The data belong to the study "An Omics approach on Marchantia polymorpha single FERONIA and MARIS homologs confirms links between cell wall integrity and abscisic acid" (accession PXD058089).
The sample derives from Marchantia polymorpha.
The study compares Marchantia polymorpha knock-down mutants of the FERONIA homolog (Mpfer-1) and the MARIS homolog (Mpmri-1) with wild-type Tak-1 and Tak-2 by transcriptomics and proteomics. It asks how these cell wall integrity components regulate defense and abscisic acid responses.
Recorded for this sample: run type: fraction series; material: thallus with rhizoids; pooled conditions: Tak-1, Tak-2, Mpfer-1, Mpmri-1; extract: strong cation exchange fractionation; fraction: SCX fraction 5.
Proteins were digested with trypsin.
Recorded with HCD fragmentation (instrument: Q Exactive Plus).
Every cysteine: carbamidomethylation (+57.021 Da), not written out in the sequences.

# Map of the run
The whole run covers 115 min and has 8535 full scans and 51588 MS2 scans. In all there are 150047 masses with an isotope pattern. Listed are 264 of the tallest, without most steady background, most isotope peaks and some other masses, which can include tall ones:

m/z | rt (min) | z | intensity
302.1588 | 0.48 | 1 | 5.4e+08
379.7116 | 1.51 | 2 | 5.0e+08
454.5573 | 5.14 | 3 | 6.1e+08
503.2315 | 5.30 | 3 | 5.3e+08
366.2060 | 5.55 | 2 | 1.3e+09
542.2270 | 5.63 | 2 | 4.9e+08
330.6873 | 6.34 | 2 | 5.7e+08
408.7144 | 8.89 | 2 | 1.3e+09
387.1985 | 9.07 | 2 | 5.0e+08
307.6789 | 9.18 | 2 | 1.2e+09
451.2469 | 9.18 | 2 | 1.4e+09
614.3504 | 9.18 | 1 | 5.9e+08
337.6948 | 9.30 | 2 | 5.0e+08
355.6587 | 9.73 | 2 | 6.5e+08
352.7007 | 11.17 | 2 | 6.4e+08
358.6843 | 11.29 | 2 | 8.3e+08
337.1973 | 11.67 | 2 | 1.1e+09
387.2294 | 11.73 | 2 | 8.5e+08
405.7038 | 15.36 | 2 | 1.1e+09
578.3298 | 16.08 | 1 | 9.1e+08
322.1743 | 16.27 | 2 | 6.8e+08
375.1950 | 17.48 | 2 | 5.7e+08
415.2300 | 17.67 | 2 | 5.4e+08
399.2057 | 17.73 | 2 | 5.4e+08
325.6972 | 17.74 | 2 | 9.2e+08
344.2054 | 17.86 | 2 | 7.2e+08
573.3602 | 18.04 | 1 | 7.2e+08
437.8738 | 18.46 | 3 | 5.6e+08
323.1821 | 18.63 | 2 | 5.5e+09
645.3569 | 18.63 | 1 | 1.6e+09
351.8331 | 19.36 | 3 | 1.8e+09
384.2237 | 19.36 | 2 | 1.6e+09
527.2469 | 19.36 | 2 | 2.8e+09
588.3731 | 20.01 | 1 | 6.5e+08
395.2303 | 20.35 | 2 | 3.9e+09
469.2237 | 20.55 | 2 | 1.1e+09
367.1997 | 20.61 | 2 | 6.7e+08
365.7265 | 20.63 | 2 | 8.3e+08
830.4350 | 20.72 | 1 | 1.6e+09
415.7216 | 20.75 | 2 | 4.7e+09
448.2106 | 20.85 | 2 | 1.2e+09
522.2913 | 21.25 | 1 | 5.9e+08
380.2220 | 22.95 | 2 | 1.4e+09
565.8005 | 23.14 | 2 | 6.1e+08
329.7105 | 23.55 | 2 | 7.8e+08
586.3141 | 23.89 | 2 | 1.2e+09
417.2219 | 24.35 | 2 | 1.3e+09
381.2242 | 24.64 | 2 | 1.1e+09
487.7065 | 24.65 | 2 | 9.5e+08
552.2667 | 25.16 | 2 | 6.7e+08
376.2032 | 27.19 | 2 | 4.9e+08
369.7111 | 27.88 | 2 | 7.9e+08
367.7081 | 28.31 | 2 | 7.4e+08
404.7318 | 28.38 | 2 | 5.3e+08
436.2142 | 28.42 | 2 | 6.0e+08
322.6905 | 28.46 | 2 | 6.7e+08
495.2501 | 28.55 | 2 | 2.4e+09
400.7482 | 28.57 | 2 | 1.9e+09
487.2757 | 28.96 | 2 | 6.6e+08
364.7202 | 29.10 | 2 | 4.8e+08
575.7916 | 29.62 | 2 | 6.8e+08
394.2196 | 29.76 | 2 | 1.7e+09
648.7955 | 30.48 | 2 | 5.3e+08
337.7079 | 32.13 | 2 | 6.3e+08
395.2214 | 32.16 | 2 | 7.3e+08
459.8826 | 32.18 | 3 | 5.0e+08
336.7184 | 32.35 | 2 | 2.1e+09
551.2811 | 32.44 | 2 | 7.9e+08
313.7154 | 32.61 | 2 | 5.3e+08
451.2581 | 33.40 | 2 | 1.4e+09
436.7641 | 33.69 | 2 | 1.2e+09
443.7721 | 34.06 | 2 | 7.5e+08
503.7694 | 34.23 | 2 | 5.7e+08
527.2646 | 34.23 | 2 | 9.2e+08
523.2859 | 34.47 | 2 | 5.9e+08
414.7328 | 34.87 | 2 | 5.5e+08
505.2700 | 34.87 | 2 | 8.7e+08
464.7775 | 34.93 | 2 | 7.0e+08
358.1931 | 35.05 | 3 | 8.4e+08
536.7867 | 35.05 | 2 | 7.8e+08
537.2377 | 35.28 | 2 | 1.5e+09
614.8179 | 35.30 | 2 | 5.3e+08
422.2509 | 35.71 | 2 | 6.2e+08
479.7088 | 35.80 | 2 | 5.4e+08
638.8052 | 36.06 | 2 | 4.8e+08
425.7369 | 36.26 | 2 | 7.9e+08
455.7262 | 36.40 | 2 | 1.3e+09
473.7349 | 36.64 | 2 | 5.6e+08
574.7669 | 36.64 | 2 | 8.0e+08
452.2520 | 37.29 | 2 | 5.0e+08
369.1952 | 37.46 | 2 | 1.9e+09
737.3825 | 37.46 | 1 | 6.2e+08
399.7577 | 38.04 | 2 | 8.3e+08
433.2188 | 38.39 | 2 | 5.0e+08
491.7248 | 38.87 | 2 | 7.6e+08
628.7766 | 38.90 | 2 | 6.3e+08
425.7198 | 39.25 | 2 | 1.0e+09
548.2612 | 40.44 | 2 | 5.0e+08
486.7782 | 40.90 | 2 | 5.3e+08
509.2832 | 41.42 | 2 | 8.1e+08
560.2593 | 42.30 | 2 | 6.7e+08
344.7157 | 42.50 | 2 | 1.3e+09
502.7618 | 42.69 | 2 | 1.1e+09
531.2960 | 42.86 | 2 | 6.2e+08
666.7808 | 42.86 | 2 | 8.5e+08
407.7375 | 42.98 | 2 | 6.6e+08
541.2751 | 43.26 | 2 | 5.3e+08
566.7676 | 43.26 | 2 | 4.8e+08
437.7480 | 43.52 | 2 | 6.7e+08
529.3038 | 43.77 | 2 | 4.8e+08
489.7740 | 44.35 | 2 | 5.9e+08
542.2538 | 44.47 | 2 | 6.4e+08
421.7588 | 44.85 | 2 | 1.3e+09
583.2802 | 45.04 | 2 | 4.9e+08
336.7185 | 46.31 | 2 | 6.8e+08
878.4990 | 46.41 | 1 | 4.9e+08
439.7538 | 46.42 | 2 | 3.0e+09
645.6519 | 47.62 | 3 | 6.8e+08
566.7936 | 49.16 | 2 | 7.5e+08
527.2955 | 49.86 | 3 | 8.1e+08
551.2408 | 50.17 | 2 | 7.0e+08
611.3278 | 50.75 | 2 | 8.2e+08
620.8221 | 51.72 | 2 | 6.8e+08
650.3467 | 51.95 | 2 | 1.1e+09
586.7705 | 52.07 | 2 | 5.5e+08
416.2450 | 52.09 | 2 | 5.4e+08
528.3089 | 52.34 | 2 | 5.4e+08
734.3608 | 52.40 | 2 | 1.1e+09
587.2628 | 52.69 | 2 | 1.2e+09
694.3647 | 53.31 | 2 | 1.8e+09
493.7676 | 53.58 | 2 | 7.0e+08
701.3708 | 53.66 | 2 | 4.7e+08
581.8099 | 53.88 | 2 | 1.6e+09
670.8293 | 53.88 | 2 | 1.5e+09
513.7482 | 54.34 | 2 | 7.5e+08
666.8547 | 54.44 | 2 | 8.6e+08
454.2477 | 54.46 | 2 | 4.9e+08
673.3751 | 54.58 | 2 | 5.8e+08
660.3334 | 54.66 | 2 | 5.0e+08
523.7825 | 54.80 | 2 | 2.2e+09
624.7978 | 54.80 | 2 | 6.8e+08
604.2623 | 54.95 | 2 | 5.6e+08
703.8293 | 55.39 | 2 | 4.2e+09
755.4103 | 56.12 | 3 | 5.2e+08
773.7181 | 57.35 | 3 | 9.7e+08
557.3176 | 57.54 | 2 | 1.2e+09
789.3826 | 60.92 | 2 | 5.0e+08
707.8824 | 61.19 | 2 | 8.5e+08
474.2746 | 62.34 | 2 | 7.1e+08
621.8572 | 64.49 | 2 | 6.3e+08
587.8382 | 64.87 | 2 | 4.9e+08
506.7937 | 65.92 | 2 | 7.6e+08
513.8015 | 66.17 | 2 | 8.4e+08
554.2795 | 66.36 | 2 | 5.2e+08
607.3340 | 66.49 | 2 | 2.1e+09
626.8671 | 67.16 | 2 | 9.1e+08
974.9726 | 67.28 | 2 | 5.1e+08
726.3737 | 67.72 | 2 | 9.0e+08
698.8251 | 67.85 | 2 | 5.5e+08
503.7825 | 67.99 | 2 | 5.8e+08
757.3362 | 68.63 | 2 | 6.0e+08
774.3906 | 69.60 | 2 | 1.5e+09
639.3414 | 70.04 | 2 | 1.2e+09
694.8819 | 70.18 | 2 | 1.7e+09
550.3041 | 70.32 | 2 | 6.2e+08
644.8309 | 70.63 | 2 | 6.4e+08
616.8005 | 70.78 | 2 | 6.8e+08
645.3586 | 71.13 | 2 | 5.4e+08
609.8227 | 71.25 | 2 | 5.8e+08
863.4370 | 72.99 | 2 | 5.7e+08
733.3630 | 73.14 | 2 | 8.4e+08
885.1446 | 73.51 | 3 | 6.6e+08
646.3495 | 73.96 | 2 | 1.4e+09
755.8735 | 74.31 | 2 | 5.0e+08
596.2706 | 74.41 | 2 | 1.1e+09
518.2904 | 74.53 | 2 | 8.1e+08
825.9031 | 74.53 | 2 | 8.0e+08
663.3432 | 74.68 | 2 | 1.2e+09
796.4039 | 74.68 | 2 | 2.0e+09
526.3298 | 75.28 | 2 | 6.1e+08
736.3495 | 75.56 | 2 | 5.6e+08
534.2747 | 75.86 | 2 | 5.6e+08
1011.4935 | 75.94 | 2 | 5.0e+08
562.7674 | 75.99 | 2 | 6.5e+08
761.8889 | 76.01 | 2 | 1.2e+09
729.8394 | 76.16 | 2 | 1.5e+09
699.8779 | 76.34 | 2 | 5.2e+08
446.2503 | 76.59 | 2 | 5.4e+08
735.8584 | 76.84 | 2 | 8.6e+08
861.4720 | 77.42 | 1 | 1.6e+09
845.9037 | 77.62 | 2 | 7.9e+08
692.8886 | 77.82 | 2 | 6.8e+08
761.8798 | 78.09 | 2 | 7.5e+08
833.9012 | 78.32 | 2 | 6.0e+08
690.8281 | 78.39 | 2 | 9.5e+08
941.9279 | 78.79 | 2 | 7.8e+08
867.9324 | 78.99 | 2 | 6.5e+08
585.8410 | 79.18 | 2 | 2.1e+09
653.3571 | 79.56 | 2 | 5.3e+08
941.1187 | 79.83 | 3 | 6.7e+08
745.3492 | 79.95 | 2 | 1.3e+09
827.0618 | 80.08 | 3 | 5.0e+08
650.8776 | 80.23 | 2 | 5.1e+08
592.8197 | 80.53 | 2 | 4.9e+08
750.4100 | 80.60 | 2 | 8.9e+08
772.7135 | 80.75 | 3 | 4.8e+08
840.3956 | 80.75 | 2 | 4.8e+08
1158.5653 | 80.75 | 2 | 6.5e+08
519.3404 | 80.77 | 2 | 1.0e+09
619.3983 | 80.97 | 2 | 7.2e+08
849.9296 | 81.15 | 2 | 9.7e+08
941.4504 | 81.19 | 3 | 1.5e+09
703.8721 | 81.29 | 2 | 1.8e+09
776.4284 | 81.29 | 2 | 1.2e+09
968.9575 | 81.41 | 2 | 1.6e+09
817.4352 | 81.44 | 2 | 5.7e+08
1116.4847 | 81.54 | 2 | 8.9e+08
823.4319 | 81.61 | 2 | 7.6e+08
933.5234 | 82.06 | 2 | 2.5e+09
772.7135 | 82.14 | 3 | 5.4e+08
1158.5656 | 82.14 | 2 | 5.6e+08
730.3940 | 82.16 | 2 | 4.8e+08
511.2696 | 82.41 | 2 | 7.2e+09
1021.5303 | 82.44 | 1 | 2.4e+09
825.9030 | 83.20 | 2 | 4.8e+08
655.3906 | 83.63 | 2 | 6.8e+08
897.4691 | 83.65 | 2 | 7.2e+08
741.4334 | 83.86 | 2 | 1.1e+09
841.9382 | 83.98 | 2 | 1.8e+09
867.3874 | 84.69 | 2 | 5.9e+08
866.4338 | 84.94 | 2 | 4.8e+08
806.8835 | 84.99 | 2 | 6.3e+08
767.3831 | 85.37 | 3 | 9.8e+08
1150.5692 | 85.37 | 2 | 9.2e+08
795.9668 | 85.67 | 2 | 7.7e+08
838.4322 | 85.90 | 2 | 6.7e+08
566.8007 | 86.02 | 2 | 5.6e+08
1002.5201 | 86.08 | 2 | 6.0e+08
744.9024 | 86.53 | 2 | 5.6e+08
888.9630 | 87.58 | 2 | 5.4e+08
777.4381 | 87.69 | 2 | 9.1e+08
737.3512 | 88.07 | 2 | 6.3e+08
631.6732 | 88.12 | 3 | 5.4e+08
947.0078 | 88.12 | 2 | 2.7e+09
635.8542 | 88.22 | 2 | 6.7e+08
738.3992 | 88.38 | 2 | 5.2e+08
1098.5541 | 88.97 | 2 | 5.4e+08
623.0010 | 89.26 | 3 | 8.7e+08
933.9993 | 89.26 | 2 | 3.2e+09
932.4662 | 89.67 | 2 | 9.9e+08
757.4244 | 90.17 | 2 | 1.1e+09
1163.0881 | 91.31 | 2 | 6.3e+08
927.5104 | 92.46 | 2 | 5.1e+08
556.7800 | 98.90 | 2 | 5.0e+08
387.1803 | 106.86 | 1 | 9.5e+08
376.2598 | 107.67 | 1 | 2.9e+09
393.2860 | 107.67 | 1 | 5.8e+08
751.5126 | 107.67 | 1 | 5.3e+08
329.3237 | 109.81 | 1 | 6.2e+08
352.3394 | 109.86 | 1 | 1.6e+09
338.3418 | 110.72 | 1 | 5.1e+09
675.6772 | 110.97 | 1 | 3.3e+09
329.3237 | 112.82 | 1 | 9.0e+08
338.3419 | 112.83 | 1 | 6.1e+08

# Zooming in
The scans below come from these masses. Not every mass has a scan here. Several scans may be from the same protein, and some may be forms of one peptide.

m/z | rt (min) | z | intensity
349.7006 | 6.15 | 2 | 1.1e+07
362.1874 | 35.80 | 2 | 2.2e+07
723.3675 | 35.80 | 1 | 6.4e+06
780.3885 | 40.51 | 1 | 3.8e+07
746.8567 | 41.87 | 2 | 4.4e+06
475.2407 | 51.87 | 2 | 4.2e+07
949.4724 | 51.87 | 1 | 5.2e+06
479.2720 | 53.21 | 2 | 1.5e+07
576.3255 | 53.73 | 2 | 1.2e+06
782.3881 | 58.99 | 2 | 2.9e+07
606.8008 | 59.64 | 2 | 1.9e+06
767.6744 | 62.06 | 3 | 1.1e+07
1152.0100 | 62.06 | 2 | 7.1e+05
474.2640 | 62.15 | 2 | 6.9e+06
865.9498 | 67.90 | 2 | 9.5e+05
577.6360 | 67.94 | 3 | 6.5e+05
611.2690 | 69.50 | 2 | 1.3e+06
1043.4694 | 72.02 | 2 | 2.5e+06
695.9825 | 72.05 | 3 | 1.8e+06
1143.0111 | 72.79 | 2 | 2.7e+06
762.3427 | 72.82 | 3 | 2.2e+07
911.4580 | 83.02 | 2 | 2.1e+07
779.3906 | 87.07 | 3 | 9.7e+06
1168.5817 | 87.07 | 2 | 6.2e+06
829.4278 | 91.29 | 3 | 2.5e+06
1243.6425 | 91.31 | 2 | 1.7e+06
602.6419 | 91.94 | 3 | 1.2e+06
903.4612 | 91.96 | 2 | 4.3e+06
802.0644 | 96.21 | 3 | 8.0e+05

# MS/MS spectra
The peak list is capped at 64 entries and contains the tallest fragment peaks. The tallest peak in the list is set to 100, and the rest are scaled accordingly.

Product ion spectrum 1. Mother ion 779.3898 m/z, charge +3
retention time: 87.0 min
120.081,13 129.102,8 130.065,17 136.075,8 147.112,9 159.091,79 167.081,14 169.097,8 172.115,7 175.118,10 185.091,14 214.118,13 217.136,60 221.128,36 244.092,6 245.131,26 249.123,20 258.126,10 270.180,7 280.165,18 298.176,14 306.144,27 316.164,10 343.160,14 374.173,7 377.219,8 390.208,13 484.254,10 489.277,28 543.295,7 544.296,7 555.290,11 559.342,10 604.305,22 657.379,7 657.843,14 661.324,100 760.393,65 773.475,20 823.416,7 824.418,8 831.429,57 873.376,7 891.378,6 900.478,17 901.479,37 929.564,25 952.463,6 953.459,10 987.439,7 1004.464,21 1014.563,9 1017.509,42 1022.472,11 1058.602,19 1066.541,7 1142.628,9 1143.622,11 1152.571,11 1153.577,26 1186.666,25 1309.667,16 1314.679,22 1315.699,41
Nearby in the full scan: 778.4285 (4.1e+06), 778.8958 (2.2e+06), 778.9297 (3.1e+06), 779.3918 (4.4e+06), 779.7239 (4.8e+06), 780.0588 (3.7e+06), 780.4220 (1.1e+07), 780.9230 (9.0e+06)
Peaks accounted for: y1 (175.118) | y3 (390.208) | y4 (489.277) | y5 (604.305) | y6 (661.324) | y7 (760.393) | y8 (831.429) | y9 (1017.509) | y12 (1314.679) | y12²⁺ (657.843) | b2 (214.118) | b3 (343.160) | b9 (1022.472) | b8-H2O (891.378) | b9-H2O (1004.464) | internal-PS-H2O (167.081) | internal-PS (185.091) | internal-NE (244.092) | internal-SIP-H2O (280.165) | internal-SIP (298.176) | internal-PSIW (484.254) | internal-PSIWA (555.290) | imm(Y) (136.075) | imm(W) (159.091)
Matches:
#1 VNEYSQTSIPSIWAVGDVTNR (prob. 99%)
Protein: Glutathione reductase (Mp_1g25390, A0AAF6AU61)

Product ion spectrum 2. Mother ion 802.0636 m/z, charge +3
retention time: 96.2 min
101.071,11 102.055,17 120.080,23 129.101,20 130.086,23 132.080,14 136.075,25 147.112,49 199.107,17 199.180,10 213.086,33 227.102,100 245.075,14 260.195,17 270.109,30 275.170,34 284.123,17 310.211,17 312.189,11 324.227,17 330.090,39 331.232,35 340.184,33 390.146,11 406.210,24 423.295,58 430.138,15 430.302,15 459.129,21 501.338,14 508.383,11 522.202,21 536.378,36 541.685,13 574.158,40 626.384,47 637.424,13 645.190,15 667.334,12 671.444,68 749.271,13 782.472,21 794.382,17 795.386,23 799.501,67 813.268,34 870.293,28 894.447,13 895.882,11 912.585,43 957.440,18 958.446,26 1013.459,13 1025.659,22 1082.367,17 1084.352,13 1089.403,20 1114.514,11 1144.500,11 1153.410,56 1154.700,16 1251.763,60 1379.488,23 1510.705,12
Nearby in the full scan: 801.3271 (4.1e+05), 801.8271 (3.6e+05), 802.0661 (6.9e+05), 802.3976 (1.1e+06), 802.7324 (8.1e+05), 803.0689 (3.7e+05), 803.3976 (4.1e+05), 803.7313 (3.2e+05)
Peaks accounted for: y1 (147.112) | y2 (260.195) | y3 (331.232) | y4 (430.302) | y5 (501.338) | y7 (671.444) | y8 (799.501) | y9 (912.585) | y10 (1025.659) | y11 (1154.700) | y12 (1251.763) | y12²⁺ (626.384) | b5 (522.202) | b7 (813.268) | b8 (870.293) | b10 (1082.367) | b11 (1153.410) | b13 (1379.488) | y1-H2O (129.101) | y1-NH3 (130.086) | y8-NH3 (782.472) | b7-CH4SO (749.271) | internal-PE-CO (199.107) | internal-PD (213.086) | internal-PE (227.102) | internal-GPD (270.109) | internal-PDA (284.123) | internal-PEI (340.184) | internal-CGPD (430.138) | imm(Q) (101.071) | imm(E) (102.055)
Matches:
#1 VM[Oxidation]GAM[Oxidation]MCGPDAPEIIQGLAVALK (prob. 85%)
#2 VMGAM[Oxidation]M[Oxidation]CGPDAPEIIQGLAVALK (prob. 5%)
These differ only in where the modification sits.
Protein: Glutathione reductase (Mp_1g25390, A0AAF6AU61)

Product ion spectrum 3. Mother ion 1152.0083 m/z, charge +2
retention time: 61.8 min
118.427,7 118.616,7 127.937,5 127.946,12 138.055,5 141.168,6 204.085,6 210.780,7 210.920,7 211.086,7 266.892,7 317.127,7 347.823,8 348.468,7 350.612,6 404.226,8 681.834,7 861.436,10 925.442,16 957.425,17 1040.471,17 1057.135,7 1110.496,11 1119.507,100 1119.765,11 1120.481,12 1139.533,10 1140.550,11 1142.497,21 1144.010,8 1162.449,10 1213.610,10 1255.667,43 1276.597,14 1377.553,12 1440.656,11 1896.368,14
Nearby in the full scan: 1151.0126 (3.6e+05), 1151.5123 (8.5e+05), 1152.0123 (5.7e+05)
Peaks accounted for: y4 (404.226) | y8 (925.442) | y9 (1040.471) | y10 (1139.533) | y11 (1276.597) | b10 (1162.449)
Matches:
#1 ATTDTNEEYHVDQVM[Oxidation]FATGR picked at isotope +2 (prob. 85%)
Protein: Glutathione reductase (Mp_1g25390, A0AAF6AU61)

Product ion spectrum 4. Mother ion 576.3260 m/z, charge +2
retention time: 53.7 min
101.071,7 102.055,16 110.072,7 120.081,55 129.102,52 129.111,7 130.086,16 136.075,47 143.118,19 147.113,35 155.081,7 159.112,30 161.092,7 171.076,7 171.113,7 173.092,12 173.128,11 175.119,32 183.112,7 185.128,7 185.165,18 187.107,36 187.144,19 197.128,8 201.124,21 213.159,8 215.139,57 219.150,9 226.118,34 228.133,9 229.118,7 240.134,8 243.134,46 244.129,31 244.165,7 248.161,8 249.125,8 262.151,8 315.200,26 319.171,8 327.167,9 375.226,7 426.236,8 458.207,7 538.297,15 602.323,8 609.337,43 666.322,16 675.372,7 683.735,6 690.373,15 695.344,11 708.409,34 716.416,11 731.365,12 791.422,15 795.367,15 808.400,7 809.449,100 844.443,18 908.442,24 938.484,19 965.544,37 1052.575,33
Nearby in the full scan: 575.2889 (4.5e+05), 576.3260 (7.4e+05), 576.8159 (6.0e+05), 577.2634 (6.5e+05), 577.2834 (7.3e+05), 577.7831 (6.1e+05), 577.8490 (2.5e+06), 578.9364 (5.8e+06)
Peaks accounted for: y1 (175.119) | y4 (538.297) | y5 (609.337) | y6 (708.409) | y7 (809.449) | y9 (965.544) | y10 (1052.575) | b2 (187.107) | b3 (244.129) | b3-H2O (226.118) | b5-H2O (426.236) | a2 (159.112) | imm(Y) (136.075)
Matches:
#1 VSGVTVAYTVR (prob. 99%)
Protein: methionyl-tRNA formyltransferase (AXG93_3509s1050, A0A176VRX3)

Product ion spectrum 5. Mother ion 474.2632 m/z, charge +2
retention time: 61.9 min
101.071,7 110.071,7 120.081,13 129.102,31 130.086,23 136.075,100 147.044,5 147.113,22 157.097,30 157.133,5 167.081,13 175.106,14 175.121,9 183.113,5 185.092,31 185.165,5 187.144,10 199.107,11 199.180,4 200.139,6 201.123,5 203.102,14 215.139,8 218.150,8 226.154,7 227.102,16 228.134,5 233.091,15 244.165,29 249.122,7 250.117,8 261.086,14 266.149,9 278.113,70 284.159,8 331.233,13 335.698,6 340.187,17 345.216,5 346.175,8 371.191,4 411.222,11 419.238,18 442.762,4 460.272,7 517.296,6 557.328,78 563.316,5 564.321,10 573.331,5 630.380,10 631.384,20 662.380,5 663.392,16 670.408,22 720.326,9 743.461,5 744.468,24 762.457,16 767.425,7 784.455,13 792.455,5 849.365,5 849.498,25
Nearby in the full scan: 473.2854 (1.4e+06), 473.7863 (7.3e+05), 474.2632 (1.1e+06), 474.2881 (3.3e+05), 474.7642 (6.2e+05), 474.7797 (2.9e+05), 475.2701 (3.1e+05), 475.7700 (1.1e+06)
Peaks accounted for: y1 (147.113) | y2 (218.150) | y3 (331.233) | y4 (460.272) | y5 (557.328) | y6 (670.408) | y7 (784.455) | b2 (278.113) | y1-H2O (129.102) | y1-NH3 (130.086) | y2-H2O (200.139) | y2-NH3 (201.123) | y7-NH3 (767.425) | b2-NH3 (261.086) | a2 (250.117) | internal-PE-CO (199.107) | internal-PE (227.102) | internal-NI (228.134) | internal-IPE (340.187) | internal-PELA (411.222) | imm(Y) (136.075)
Matches:
#1 YNIPELAK (prob. 99%)
Protein: AB hydrolase-1 domain-containing protein (AXG93_4491s1130, A0A176WS10)

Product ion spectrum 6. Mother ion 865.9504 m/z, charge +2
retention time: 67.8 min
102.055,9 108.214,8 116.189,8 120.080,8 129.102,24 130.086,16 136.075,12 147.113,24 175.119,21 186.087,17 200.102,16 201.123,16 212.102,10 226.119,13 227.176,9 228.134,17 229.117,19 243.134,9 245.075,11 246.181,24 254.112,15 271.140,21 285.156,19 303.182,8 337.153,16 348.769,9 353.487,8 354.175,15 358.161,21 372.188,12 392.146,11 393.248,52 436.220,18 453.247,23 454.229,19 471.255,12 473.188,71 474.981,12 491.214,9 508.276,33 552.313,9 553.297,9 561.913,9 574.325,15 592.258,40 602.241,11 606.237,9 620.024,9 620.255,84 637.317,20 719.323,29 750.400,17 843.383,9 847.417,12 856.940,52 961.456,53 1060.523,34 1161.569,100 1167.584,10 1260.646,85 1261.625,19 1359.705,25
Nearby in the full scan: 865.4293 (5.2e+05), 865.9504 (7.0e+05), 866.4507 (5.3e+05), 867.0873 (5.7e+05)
Peaks accounted for: y1 (175.119) | y5 (574.325) | y8 (961.456) | y9 (1060.523) | y10 (1161.569) | y11 (1260.646) | y12 (1359.705) | b2 (200.102) | b3 (271.140) | b4 (372.188) | b5 (471.255) | b3-NH3 (254.112) | b4-H2O (354.175) | b5-H2O (453.247) | b5-NH3 (454.229) | b6-H2O (552.313) | b6-NH3 (553.297) | precursor-H2O²⁺ (856.940) | internal-TV (201.123) | internal-VE (229.117) | internal-VEE (358.161) | imm(E) (102.055)
Matches:
#1 QAATVVTVEEESALQR (prob. 99%)
Protein: a variant or close relative of AB hydrolase-1 domain-containing protein (AXG93_4491s1130, A0A176WS10)

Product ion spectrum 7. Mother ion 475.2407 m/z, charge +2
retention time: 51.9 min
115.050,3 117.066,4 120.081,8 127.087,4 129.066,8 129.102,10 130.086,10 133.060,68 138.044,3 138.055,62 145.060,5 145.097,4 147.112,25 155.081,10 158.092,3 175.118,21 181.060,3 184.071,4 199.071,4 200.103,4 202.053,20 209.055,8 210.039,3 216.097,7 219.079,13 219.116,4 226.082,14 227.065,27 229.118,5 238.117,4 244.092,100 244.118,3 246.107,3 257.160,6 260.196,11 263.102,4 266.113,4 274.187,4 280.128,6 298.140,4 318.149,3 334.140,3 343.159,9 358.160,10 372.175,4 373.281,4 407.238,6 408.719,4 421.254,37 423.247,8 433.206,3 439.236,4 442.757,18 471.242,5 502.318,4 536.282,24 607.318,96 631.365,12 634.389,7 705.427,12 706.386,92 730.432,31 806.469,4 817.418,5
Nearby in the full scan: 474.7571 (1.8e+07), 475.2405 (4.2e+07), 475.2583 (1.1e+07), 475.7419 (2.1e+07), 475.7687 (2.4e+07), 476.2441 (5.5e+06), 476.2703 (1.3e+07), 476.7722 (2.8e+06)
Peaks accounted for: y1 (175.118) | y2 (274.187) | y3 (421.254) | y4 (536.282) | y5 (607.318) | y6 (706.386) | b2 (244.092) | b3 (343.159) | y1-NH3 (158.092) | y2-NH3 (257.160) | y7-NH3 (817.418) | y7-H2O²⁺ (408.719) | b2-H2O (226.082) | b2-NH3 (227.065) | a2 (216.097) | internal-DF (263.102) | internal-ADF (334.140) | internal-VADF (433.206) | imm(F) (120.081)
Matches:
#1 DQVADFVR (prob. 99%)
Protein: AB hydrolase-1 domain-containing protein (AXG93_4491s1130, A0A176WS10)
Further peaks fit a co-eluting peptide: AM[Oxidation]VEELLK, charge 2, m/z 474.76; its peaks: y1 (147.112) | b2 (219.079) | y2 (260.196) | b3 (318.149) | y3 (373.281) | y4 (502.318) | y5 (631.365) | y6 (730.432)

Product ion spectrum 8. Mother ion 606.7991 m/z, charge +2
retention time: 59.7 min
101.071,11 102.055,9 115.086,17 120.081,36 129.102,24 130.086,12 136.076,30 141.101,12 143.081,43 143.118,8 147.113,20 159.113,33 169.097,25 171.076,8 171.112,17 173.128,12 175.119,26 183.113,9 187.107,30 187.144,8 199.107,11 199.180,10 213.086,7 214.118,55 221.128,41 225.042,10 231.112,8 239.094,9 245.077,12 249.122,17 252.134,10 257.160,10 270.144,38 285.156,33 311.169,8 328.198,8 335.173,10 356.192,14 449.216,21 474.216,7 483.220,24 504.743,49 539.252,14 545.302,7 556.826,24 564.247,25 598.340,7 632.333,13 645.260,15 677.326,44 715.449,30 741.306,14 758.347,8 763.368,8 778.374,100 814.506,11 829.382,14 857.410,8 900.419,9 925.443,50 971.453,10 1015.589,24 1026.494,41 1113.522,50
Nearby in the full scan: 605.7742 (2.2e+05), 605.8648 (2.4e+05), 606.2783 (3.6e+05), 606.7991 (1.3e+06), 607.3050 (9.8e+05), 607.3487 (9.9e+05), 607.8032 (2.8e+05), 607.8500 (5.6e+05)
Peaks accounted for: y1 (147.113) | y3 (335.173) | y4 (449.216) | y5 (564.247) | y6 (677.326) | y7 (778.374) | y8 (925.443) | y9 (1026.494) | y10 (1113.522) | b2 (187.107) | y1-H2O (129.102) | y1-NH3 (130.086) | y9-H2O²⁺ (504.743) | b2-H2O (169.097) | b3-H2O (270.144) | a2 (159.113) | internal-TF-CO (221.128) | internal-TF-H2O (231.112) | internal-TF (249.122) | imm(F) (120.081)
Matches:
#1 VSTFTLDNGMK (prob. 99%)
Protein: Peptidase M16 N-terminal domain-containing protein (Mp_3g12020, A0AAF6AZX2)

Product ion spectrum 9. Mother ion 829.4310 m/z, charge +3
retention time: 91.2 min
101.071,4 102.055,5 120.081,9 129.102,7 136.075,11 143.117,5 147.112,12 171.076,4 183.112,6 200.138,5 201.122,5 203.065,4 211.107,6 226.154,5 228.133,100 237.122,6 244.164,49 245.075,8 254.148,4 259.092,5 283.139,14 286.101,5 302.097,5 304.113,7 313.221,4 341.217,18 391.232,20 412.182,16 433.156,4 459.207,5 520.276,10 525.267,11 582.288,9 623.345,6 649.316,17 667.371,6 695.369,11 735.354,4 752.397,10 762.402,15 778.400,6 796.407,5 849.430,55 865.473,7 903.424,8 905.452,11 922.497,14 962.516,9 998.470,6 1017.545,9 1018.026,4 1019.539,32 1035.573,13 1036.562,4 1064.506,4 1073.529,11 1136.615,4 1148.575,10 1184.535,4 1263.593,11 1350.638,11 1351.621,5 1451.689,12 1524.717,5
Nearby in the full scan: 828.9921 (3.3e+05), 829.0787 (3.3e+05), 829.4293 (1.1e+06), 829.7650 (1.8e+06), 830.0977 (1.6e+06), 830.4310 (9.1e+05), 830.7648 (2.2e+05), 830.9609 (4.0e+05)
Peaks accounted for: y1 (147.112) | y2 (244.164) | y3 (391.232) | y4 (520.276) | y5 (649.316) | y6 (762.402) | y7 (849.430) | y8 (962.516) | y9 (1019.539) | y10 (1148.575) | y11 (1263.593) | y12 (1350.638) | y13 (1451.689) | y20²⁺ (1073.529) | b2 (228.133) | b3 (341.217) | b6 (623.345) | b7 (752.397) | b8 (865.473) | b9 (922.497) | b10 (1035.573) | b11 (1136.615) | y1-H2O (129.102) | y2-H2O (226.154) | y20-H2O²⁺ (1064.506) | b2-NH3 (211.107) | b7-NH3 (735.354) | a2 (200.138) | a3 (313.221) | internal-LS-H2O (183.112) | internal-LS (201.122) | internal-SD (203.065) | internal-DE (245.075) | internal-EE (259.092) | internal-PGQ (283.139) | internal-TSD-H2O (286.101) | internal-DEG (302.097) | internal-TSD (304.113) | internal-PGQE (412.182) | internal-TSDE (433.156) | internal-SLEE (459.207) | internal-PGQEL (525.267) | internal-PGQELG (582.288) | imm(Q) (101.071) | imm(E) (102.055) | imm(F) (120.081)
Matches:
#1 LNIPGQELGITSDEGLSLEEFPK (prob. 99%)
Protein: Glutathione reductase (Mp_1g25390, A0AAF6AU61)

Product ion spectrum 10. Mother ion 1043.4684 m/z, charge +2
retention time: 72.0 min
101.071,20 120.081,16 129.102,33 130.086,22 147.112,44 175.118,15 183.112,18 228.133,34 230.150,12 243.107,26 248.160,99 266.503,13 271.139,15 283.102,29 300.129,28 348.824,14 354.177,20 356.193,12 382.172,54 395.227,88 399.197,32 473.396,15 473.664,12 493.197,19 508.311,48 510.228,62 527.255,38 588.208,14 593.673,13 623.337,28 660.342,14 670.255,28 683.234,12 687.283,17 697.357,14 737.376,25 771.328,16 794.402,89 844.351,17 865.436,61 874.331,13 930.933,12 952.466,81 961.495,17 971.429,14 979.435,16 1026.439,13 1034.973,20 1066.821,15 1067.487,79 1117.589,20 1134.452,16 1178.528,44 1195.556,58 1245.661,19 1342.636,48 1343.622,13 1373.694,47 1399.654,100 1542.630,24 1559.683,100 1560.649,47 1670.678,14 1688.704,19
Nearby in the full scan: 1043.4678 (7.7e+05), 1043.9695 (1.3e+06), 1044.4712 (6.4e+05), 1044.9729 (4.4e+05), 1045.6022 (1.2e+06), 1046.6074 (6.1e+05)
Peaks accounted for: y1 (147.112) | y2 (248.160) | y3 (395.227) | y4 (508.311) | y5 (623.337) | y6 (737.376) | y7 (794.402) | y8 (865.436) | y9 (952.466) | y10 (1067.487) | y11 (1195.556) | y12 (1342.636) | y13 (1399.654) | y14 (1559.683) | y18²⁺ (979.435) | b3 (228.133) | b5 (399.197) | b6 (527.255) | b7 (687.283) | b11 (1134.452) | y1-H2O (129.102) | y1-NH3 (130.086) | y2-H2O (230.150) | y11-NH3 (1178.528) | y14-NH3 (1542.630) | y14-H2O²⁺ (771.328) | b5-NH3 (382.172) | b6-NH3 (510.228) | b7-NH3 (670.255) | a2 (101.071) | internal-NQ (243.107) | internal-VGN (271.139) | internal-GNQ (300.129) | imm(F) (120.081)
Matches:
#1 GAVGNQCGFQDSAGNDLFTK (prob. 99%)
Protein: Uncharacterized protein (Mp_3g20230, A0AAF6B2V1)

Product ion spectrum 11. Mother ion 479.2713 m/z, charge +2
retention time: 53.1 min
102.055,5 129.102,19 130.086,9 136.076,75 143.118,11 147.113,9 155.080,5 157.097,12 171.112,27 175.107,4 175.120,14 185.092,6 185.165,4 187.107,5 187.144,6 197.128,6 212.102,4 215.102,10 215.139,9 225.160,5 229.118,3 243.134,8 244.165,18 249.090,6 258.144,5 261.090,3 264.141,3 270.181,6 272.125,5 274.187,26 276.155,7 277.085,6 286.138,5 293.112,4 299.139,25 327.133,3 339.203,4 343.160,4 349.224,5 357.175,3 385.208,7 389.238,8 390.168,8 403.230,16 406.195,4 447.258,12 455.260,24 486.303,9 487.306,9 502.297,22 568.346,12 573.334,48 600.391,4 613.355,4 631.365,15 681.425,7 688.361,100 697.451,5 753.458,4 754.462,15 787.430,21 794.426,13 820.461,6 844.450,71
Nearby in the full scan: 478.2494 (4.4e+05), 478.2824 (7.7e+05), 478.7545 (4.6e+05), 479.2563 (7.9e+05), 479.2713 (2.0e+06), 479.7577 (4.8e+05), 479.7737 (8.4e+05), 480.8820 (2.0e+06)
Peaks accounted for: y1 (175.120) | y2 (274.187) | y3 (403.230) | y4 (502.297) | y5 (573.334) | y6 (688.361) | y7 (787.430) | y8 (844.450) | b2 (171.112) | b3 (270.181) | b4 (385.208) | a2 (143.118) | internal-GV-CO (129.102) | internal-GV (157.097) | internal-VD-CO (187.107) | internal-VD (215.102) | internal-VE (229.118) | internal-GVD (272.125) | internal-VDA (286.138) | internal-GVDA (343.160) | imm(E) (102.055)
Matches:
#1 LGVDAVEVR (prob. 99%)
Protein: glutaminase (AXG93_1617s1070, A0A176W7M0)

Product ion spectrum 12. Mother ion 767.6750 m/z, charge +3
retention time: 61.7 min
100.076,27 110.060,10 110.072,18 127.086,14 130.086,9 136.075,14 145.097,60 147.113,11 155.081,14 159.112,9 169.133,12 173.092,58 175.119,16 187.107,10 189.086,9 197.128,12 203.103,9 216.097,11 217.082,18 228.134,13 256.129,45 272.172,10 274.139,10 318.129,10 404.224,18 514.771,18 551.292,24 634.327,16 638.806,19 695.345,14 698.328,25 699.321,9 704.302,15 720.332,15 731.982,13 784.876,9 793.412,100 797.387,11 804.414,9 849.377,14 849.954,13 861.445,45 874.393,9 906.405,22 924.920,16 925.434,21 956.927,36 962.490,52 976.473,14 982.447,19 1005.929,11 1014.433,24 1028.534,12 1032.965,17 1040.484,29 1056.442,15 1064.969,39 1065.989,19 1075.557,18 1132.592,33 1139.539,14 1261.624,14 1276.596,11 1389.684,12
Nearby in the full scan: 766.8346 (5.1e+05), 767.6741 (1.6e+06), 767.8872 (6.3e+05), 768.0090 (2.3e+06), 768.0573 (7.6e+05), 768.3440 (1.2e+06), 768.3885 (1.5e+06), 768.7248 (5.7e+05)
Peaks accounted for: y1 (175.119) | y4 (404.224) | y5 (551.292) | y6 (698.328) | y7 (797.387) | y9 (1040.484) | y10 (1139.539) | y11 (1276.596) | y11²⁺ (638.806) | y12²⁺ (720.332) | y13²⁺ (784.876) | y14²⁺ (849.377) | y15²⁺ (906.405) | y16²⁺ (956.927) | y17²⁺ (1014.433) | y18²⁺ (1064.969) | b2 (173.092) | b3 (274.139) | y6-CH4SO (634.327) | y10-CH4SO (1075.557) | y16-CH4SO²⁺ (924.920) | y17-CH4SO²⁺ (982.447) | y17-NH3²⁺ (1005.929) | y18-CH4SO²⁺ (1032.965) | y18-NH3²⁺ (1056.442) | b2-H2O (155.081) | b3-H2O (256.129) | a2 (145.097) | internal-TD-CO (189.086) | internal-TT (203.103) | internal-TN (216.097) | internal-TD (217.082) | internal-QV (228.134) | internal-TTD (318.129) | imm(H) (110.072) | imm(Y) (136.075)
Matches:
#1 ATTDTNEEYHVDQVM[Oxidation]FATGR (prob. 99%)
Protein: Glutathione reductase (Mp_1g25390, A0AAF6AU61)
Further peaks fit a co-eluting peptide: SSVEGLTGESNLSVR, charge 2, m/z 767.89; its peaks: y7 (804.414) | y8 (861.445) | y9 (962.490) | y11 (1132.592)

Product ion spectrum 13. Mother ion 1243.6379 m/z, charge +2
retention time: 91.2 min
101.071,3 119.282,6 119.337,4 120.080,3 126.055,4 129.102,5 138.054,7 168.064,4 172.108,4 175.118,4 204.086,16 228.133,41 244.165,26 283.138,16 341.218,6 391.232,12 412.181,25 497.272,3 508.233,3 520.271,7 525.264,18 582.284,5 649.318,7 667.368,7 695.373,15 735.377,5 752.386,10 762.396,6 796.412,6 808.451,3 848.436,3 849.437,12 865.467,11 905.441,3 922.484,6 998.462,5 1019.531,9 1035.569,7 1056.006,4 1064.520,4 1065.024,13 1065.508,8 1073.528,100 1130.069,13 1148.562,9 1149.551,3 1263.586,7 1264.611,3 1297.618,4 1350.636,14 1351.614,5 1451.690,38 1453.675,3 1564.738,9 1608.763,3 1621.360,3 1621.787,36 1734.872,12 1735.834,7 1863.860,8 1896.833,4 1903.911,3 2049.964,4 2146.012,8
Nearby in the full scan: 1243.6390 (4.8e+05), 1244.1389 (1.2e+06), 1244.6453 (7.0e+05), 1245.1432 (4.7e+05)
The same neutral mass as scan 9, at another charge and at about the same time. Shared peaks include that scan's y6, y7, y9, y10, y11, y12, y13 and y20²⁺.
Peaks accounted for: y2 (244.165) | y3 (391.232) | y4 (520.271) | y5 (649.318) | y6 (762.396) | y7 (849.437) | y9 (1019.531) | y10 (1148.562) | y11 (1263.586) | y12 (1350.636) | y13 (1451.690) | y15 (1621.787) | y16 (1734.872) | y20²⁺ (1073.528) | y21²⁺ (1130.069) | b2 (228.133) | b3 (341.218) | b7 (752.386) | b8 (865.467) | b9 (922.484) | b10 (1035.569) | y1-H2O (129.102) | y20-H2O²⁺ (1064.520) | y20-NH3²⁺ (1065.024) | b7-NH3 (735.377) | b8-NH3 (848.436) | internal-PGQ (283.138) | internal-PGQE (412.181) | internal-PGQEL (525.264) | internal-PGQELG (582.284) | imm(Q) (101.071) | imm(F) (120.080)
Matches:
#1 LNIPGQELGITSDEGLSLEEFPK (prob. 99%)
Protein: Glutathione reductase (Mp_1g25390, A0AAF6AU61)

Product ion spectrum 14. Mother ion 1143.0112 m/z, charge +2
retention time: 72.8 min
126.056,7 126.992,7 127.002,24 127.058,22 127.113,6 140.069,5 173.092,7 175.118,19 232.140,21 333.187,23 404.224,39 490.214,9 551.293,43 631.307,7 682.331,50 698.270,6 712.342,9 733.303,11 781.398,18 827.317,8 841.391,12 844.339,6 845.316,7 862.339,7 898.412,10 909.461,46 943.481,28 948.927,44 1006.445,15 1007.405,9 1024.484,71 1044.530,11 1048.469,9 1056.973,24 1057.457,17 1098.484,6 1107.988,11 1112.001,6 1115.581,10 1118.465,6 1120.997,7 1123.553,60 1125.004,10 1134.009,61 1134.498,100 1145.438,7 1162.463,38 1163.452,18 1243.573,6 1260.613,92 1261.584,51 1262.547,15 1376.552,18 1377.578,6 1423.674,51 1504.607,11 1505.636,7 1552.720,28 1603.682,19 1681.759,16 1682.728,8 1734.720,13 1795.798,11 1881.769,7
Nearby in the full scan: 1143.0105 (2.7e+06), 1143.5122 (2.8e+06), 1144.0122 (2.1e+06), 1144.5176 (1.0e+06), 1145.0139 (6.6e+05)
Relative to scan 12, the neutral mass is about 16.00 Da lighter. Shared peaks include scan 12's b2, y1, y4 and y5. Shifted by that mass: that scan's y6 to 682.331, y7 to 781.398, y9 to 1024.484, y10 to 1123.553, y11 to 1260.613.
Peaks accounted for: y1 (175.118) | y2 (232.140) | y3 (333.187) | y4 (404.224) | y5 (551.293) | y6 (682.331) | y7 (781.398) | y8 (909.461) | y9 (1024.484) | y10 (1123.553) | y11 (1260.613) | y12 (1423.674) | y12²⁺ (712.342) | y13 (1552.720) | y14 (1681.759) | y14²⁺ (841.391) | y15 (1795.798) | y15²⁺ (898.412) | y16²⁺ (948.927) | y17²⁺ (1006.445) | y18²⁺ (1056.973) | b2 (173.092) | b5 (490.214) | b7 (733.303) | b8 (862.339) | b10 (1162.463) | b12 (1376.552) | b13 (1504.607) | b14 (1603.682) | b15 (1734.720) | b16 (1881.769) | y11-NH3 (1243.573) | y19-H2O²⁺ (1098.484) | b8-H2O (844.339) | b8-NH3 (845.316) | b9-H2O (1007.405) | b10-NH3 (1145.438) | precursor-H2O²⁺ (1134.009) | precursor-NH3²⁺ (1134.498)
Matches:
#1 ATTDTNEEYHVDQVMFATGR (prob. 99%)
Protein: Glutathione reductase (Mp_1g25390, A0AAF6AU61)

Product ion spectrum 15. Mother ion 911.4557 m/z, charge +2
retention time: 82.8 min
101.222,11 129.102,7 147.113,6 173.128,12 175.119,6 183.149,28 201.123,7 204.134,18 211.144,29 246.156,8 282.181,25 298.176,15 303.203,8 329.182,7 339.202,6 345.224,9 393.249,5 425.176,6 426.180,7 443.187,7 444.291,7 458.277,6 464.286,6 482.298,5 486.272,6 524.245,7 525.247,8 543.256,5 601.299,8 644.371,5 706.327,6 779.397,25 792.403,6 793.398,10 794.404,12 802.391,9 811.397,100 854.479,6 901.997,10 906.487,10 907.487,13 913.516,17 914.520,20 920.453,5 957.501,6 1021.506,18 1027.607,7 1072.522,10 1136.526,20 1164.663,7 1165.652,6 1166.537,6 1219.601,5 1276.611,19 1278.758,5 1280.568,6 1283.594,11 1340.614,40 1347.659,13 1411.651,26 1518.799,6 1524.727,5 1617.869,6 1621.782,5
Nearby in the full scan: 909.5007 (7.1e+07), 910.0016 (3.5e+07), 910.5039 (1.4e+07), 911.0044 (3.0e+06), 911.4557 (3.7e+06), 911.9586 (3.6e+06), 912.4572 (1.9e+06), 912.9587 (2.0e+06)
Peaks accounted for: y1 (175.119) | y2 (246.156) | y3 (345.224) | y4 (444.291) | y6 (644.371) | y8 (920.453) | y9 (1021.506) | y10 (1136.526) | y11 (1283.594) | y12 (1340.614) | y13 (1411.651) | y13²⁺ (706.327) | y14 (1524.727) | y15 (1621.782) | y15²⁺ (811.397) | b2 (201.123) | b3 (298.176) | b5 (482.298) | y9-CH4SO (957.501) | y10-CH4SO (1072.522) | y11-CH4SO (1219.601) | y12-CH4SO (1276.611) | y13-CH4SO (1347.659) | y15-CH4SO²⁺ (779.397) | y15-H2O²⁺ (802.391) | b4-H2O (393.249) | b5-H2O (464.286) | a2 (173.128) | internal-LP-CO (183.149) | internal-LP (211.144) | internal-PLA (282.181) | internal-PLAG (339.202) | internal-PLAGF (486.272) | internal-PLAGFD (601.299)
Matches:
#1 SLPLAGFDTEM[Oxidation]AEVVAR (prob. 99%)
Protein: Glutathione reductase (Mp_1g25390, A0AAF6AU61)

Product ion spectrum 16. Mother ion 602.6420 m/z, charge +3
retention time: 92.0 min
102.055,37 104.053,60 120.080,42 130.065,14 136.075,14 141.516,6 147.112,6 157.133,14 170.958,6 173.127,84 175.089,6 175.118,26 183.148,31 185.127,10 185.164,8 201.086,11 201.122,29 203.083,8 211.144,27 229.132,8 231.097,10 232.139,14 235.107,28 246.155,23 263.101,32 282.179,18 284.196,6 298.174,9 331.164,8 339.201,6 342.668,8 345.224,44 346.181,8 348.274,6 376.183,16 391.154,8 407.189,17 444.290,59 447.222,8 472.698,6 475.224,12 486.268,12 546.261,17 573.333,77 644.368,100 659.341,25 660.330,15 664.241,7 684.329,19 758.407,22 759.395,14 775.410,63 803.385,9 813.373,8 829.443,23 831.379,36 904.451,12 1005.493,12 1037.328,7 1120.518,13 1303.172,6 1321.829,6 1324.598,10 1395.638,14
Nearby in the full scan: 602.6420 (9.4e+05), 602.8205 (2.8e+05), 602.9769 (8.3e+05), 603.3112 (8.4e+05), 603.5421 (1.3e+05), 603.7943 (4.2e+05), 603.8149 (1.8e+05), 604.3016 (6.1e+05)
Against scan 15, this peptide measures about 15.99 Da lighter. Recurring here: that scan's b2, b3, y1, y2, y3, y4 and y6. Moved by the same mass: scan 15's y8 to 904.451, y9 to 1005.493, y10 to 1120.518, y12 to 1324.598, y13 to 1395.638.
Peaks accounted for: y1 (175.118) | y2 (246.155) | y3 (345.224) | y4 (444.290) | y5 (573.333) | y6 (644.368) | y7 (775.410) | y8 (904.451) | y9 (1005.493) | y10 (1120.518) | y12 (1324.598) | y13 (1395.638) | b2 (201.122) | b3 (298.174) | y2-NH3 (229.132) | a2 (173.127) | internal-LA-CO (157.133) | internal-MA-CO (175.089) | internal-LP-CO (183.148) | internal-LA (185.127) | internal-AE (201.086) | internal-MA (203.083) | internal-LP (211.144) | internal-TE (231.097) | internal-FD-CO (235.107) | internal-FD (263.101) | internal-PLA (282.179) | internal-PLAG (339.201) | internal-PLAGF (486.268) | imm(E) (102.055) | imm(M) (104.053) | imm(F) (120.080)
Matches:
#1 SLPLAGFDTEMAEVVAR (prob. 99%)
Protein: Glutathione reductase (Mp_1g25390, A0AAF6AU61)

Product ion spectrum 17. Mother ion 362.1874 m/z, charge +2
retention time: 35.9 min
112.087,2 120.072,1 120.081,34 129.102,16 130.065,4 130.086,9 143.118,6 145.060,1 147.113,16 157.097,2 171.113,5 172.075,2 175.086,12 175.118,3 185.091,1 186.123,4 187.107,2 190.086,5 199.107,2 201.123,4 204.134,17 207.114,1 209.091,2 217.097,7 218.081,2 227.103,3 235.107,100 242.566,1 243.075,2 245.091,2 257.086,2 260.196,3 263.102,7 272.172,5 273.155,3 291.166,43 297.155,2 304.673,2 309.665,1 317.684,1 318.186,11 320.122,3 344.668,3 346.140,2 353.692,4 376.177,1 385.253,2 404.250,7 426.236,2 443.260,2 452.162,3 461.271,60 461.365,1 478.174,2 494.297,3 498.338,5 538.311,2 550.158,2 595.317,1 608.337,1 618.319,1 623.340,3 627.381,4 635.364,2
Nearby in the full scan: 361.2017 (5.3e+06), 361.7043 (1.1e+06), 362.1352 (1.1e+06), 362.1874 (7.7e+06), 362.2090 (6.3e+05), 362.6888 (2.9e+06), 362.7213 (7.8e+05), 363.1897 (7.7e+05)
Peaks accounted for: y1 (147.113) | y2 (204.134) | y3 (291.166) | y4 (404.250) | y5 (461.271) | y6 (608.337) | y6²⁺ (304.673) | b2 (263.102) | b3 (320.122) | y1-H2O (129.102) | y1-NH3 (130.086) | y2-H2O (186.123) | y2-NH3 (187.107) | y3-H2O (273.155) | y5-H2O (443.260) | b2-H2O (245.091) | a2 (235.107) | internal-GI-CO (143.118) | internal-SG (145.060) | internal-GI (171.113) | internal-IS (201.123) | imm(F) (120.081)
Matches:
#1 DFGISGK (prob. 99%)
Protein: glutaminase (AXG93_1617s1070, A0A176W7M0)

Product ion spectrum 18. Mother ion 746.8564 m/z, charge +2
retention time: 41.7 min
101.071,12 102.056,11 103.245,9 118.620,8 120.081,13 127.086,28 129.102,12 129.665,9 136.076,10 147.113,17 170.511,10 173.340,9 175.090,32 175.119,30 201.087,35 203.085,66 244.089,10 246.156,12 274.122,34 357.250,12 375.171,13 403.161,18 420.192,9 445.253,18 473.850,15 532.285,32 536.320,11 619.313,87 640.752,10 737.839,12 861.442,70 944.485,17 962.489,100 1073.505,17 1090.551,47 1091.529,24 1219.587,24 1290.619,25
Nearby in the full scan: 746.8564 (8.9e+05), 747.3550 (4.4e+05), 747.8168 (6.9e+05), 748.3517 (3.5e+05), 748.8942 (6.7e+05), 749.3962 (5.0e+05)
Peaks accounted for: y1 (175.119) | y2 (246.156) | y5 (445.253) | y6 (532.285) | y7 (619.313) | y9 (861.442) | y10 (962.489) | y11 (1090.551) | y12 (1219.587) | y13 (1290.619) | b2 (203.085) | b3 (274.122) | b4 (403.161) | y10-H2O (944.485) | y11-NH3 (1073.505) | a2 (175.090) | a4 (375.171) | precursor-H2O²⁺ (737.839) | internal-AE (201.087) | imm(Q) (101.071) | imm(E) (102.056)
Matches:
#1 AMAEQTLESSGAAAR (prob. 99%)
Protein: AB hydrolase-1 domain-containing protein (AXG93_4491s1130, A0A176WS10)

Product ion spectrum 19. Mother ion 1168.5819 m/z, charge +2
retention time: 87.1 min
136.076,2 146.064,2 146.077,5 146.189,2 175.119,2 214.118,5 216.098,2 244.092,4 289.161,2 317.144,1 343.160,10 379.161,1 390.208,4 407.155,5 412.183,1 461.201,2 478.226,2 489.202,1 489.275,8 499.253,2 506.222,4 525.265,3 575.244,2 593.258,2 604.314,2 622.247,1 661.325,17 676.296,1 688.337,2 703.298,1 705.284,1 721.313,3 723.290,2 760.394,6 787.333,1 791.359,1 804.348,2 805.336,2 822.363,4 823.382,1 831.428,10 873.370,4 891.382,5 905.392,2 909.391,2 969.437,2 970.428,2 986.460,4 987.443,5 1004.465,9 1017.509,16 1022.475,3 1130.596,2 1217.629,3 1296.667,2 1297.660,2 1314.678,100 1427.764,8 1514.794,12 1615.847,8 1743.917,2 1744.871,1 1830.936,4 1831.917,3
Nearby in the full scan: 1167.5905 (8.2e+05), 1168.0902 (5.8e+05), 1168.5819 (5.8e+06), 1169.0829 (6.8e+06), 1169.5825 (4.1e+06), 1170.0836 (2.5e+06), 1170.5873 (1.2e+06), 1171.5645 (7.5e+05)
Same neutral mass as scan 1, at another charge and at about the same time. Recurring here: scan 1's y1, y3, y4, y6, y7, y8, y9 and y12.
Peaks accounted for: y1 (175.119) | y2 (289.161) | y3 (390.208) | y4 (489.275) | y6 (661.325) | y7 (760.394) | y8 (831.428) | y9 (1017.509) | y10 (1130.596) | y11 (1217.629) | y12 (1314.678) | y13 (1427.764) | y14 (1514.794) | y15 (1615.847) | y16 (1743.917) | y17 (1830.936) | b2 (214.118) | b3 (343.160) | b4 (506.222) | b5 (593.258) | b6 (721.313) | b7 (822.363) | b8 (909.391) | b9 (1022.475) | y12-H2O (1296.667) | y12-NH3 (1297.660) | b4-NH3 (489.202) | b5-H2O (575.244) | b6-H2O (703.298) | b7-H2O (804.348) | b7-NH3 (805.336) | b8-H2O (891.382) | b9-H2O (1004.465) | a4 (478.226) | internal-SQ (216.098) | internal-NE (244.092) | internal-SQT (317.144) | internal-YSQ (379.161) | internal-NEY (407.155) | imm(Y) (136.076)
Matches:
#1 VNEYSQTSIPSIWAVGDVTNR (prob. 99%)
Protein: Glutathione reductase (Mp_1g25390, A0AAF6AU61)

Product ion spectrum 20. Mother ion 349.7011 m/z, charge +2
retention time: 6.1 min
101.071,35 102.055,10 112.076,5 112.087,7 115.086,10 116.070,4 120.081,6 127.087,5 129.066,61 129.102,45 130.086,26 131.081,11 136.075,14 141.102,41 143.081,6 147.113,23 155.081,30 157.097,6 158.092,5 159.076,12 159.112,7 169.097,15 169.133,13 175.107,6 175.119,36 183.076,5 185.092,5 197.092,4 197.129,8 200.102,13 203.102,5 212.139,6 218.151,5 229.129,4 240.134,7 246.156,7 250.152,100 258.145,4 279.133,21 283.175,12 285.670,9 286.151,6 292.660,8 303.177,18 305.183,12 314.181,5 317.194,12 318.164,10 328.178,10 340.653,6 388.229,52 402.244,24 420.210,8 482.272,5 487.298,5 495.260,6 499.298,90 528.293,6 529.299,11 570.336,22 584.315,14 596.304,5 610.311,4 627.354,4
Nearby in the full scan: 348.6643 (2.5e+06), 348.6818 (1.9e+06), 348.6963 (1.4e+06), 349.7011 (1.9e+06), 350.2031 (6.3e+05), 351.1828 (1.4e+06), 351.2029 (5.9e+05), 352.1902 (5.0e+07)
Peaks accounted for: y1 (175.119) | y2 (303.177) | y3 (402.244) | y4 (499.298) | y4²⁺ (250.152) | y5 (570.336) | y5²⁺ (285.670) | b2 (129.066) | b3 (200.102) | y1-NH3 (158.092) | y2-NH3 (286.151) | y4-NH3 (482.272) | a2 (101.071) | internal-AA-CO (115.086) | internal-AP-CO (141.102) | internal-AA (143.081) | internal-AP (169.097) | internal-PV-CO (169.133) | internal-PV (197.129) | internal-AAP (240.134) | imm(R-NH3) (112.087)
Matches:
#1 GAAPVQR (prob. 70%)
Protein: methionyl-tRNA formyltransferase (AXG93_3509s1050, A0A176VRX3), if the peptide is right

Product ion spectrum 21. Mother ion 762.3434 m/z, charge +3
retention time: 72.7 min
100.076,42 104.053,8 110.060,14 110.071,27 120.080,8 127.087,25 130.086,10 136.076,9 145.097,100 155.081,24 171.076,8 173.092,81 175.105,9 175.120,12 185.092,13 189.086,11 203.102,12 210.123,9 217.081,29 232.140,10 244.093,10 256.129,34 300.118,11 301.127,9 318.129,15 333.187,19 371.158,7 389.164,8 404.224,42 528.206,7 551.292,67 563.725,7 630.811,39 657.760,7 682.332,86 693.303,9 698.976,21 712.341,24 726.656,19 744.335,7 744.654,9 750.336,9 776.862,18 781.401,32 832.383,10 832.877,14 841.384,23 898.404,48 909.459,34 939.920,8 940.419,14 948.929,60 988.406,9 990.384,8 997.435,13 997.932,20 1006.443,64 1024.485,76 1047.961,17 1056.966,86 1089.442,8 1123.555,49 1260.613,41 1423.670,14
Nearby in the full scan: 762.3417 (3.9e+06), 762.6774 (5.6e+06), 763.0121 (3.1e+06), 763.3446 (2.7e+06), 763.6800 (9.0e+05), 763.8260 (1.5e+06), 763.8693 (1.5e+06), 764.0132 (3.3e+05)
Same neutral mass as scan 14, in a different charge state and at about the same time. Recurring here: scan 14's y11, y12, y12²⁺, y14²⁺, y15²⁺, y16²⁺, y17²⁺ and y18²⁺.
Peaks accounted for: y1 (175.120) | y2 (232.140) | y3 (333.187) | y4 (404.224) | y5 (551.292) | y6 (682.332) | y7 (781.401) | y8 (909.459) | y9 (1024.485) | y10 (1123.555) | y11 (1260.613) | y11²⁺ (630.811) | y12 (1423.670) | y12²⁺ (712.341) | y13²⁺ (776.862) | y14²⁺ (841.384) | y15²⁺ (898.404) | y16²⁺ (948.929) | y17²⁺ (1006.443) | y18²⁺ (1056.966) | b2 (173.092) | b4 (389.164) | y14-H2O²⁺ (832.383) | y14-NH3²⁺ (832.877) | y16-H2O²⁺ (939.920) | y16-NH3²⁺ (940.419) | y17-H2O²⁺ (997.435) | y17-NH3²⁺ (997.932) | y18-H2O²⁺ (1047.961) | b2-H2O (155.081) | b3-H2O (256.129) | b4-H2O (371.158) | a2 (145.097) | internal-TT-H2O (185.092) | internal-TD-CO (189.086) | internal-TT (203.102) | internal-TD (217.081) | internal-NE (244.093) | internal-TTD-H2O (300.118) | internal-YH (301.127) | internal-TTD (318.129) | imm(M) (104.053) | imm(H) (110.071) | imm(F) (120.080) | imm(Y) (136.076)
Matches:
#1 ATTDTNEEYHVDQVMFATGR (prob. 99%)
Protein: Glutathione reductase (Mp_1g25390, A0AAF6AU61)

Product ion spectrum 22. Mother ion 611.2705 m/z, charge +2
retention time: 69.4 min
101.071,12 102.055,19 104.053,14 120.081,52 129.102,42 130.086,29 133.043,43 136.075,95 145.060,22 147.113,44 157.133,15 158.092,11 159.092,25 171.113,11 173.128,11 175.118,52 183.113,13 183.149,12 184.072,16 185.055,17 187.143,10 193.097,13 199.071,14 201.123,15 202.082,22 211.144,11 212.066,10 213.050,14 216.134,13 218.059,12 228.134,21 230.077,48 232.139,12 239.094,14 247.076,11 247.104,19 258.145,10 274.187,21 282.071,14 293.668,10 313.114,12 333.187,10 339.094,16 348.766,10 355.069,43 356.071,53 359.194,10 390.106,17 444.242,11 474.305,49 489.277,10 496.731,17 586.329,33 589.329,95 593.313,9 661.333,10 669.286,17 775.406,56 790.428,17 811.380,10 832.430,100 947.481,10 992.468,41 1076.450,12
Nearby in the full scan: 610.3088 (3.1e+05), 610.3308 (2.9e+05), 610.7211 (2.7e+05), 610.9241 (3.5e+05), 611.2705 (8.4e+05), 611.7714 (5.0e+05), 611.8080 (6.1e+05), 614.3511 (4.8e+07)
Peaks accounted for: y1 (175.118) | y2 (274.187) | y4 (474.305) | y5 (589.329) | y6 (775.406) | y7 (832.430) | y8 (992.468) | y8²⁺ (496.731) | b2 (230.077) | b3 (390.106) | y1-NH3 (158.092) | b2-H2O (212.066) | b2-NH3 (213.050) | a2 (202.082) | imm(C(cam)) (133.043) | imm(W) (159.092)
Matches:
#1 DNCGWDSIVR (prob. 99%)
Protein: Peptidase M16 N-terminal domain-containing protein (Mp_3g12020, A0AAF6AZX2)

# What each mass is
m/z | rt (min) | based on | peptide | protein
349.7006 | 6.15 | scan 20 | GAAPVQR (uncertain) | methionyl-tRNA formyltransferase (A0A176VRX3), if the peptide is right
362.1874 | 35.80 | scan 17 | DFGISGK | glutaminase (A0A176W7M0)
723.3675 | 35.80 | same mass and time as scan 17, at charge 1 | DFGISGK | glutaminase (A0A176W7M0)
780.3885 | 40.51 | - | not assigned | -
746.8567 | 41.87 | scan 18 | AMAEQTLESSGAAAR | AB hydrolase-1 domain-containing protein (A0A176WS10)
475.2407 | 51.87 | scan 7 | DQVADFVR | AB hydrolase-1 domain-containing protein (A0A176WS10)
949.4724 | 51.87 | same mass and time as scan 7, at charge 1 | DQVADFVR | AB hydrolase-1 domain-containing protein (A0A176WS10)
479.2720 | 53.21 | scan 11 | LGVDAVEVR | glutaminase (A0A176W7M0)
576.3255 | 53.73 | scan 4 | VSGVTVAYTVR | methionyl-tRNA formyltransferase (A0A176VRX3)
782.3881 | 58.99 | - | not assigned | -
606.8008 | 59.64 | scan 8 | VSTFTLDNGMK | Peptidase M16 N-terminal domain-containing protein (A0AAF6AZX2)
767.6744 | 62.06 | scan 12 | ATTDTNEEYHVDQVM[Oxidation]FATGR | Glutathione reductase (A0AAF6AU61)
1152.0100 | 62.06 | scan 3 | ATTDTNEEYHVDQVM[Oxidation]FATGR picked at isotope +2 | Glutathione reductase (A0AAF6AU61)
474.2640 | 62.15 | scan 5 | YNIPELAK | AB hydrolase-1 domain-containing protein (A0A176WS10)
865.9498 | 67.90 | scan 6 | QAATVVTVEEESALQR | a variant or close relative of AB hydrolase-1 domain-containing protein (A0A176WS10)
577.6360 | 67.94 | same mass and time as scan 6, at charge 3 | QAATVVTVEEESALQR | a variant or close relative of AB hydrolase-1 domain-containing protein (A0A176WS10)
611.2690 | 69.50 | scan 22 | DNCGWDSIVR | Peptidase M16 N-terminal domain-containing protein (A0AAF6AZX2)
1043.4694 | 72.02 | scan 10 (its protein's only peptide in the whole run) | GAVGNQCGFQDSAGNDLFTK | Uncharacterized protein (A0AAF6B2V1) (rests on one peptide)
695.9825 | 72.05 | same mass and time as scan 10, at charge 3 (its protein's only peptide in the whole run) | GAVGNQCGFQDSAGNDLFTK | Uncharacterized protein (A0AAF6B2V1) (rests on one peptide)
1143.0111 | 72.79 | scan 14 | ATTDTNEEYHVDQVMFATGR | Glutathione reductase (A0AAF6AU61)
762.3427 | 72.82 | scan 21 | ATTDTNEEYHVDQVMFATGR | Glutathione reductase (A0AAF6AU61)
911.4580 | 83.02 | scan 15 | SLPLAGFDTEM[Oxidation]AEVVAR | Glutathione reductase (A0AAF6AU61)
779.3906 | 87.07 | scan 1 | VNEYSQTSIPSIWAVGDVTNR | Glutathione reductase (A0AAF6AU61)
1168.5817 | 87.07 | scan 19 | VNEYSQTSIPSIWAVGDVTNR | Glutathione reductase (A0AAF6AU61)
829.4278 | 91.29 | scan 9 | LNIPGQELGITSDEGLSLEEFPK | Glutathione reductase (A0AAF6AU61)
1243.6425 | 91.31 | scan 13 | LNIPGQELGITSDEGLSLEEFPK | Glutathione reductase (A0AAF6AU61)
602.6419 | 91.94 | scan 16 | SLPLAGFDTEMAEVVAR | Glutathione reductase (A0AAF6AU61)
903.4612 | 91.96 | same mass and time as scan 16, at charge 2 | SLPLAGFDTEMAEVVAR | Glutathione reductase (A0AAF6AU61)
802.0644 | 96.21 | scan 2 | VM[Oxidation]GAM[Oxidation]MCGPDAPEIIQGLAVALK (site uncertain) | Glutathione reductase (A0AAF6AU61)

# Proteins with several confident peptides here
- Scans 1, 2, 3, 9, 12, 13, 14, 15, 16, 19 and 21: 5 peptides of Glutathione reductase (Mp_1g25390, A0AAF6AU61). These scans cover residues 174-196, 228-244, 271-290, 314-334 and 430-452 of its 509 residues.
- Scans 5, 6, 7 and 18: 4 peptides of AB hydrolase-1 domain-containing protein (AXG93_4491s1130, A0A176WS10) or of its close relatives.
- Scans 8 and 22: 2 peptides of Peptidase M16 N-terminal domain-containing protein (Mp_3g12020, A0AAF6AZX2). These scans cover residues 162-172 and 439-448 of its 641 residues.
- Scans 11 and 17: 2 peptides of glutaminase (AXG93_1617s1070, A0A176W7M0). These scans cover residues 22-30 and 66-72 of its 256 residues.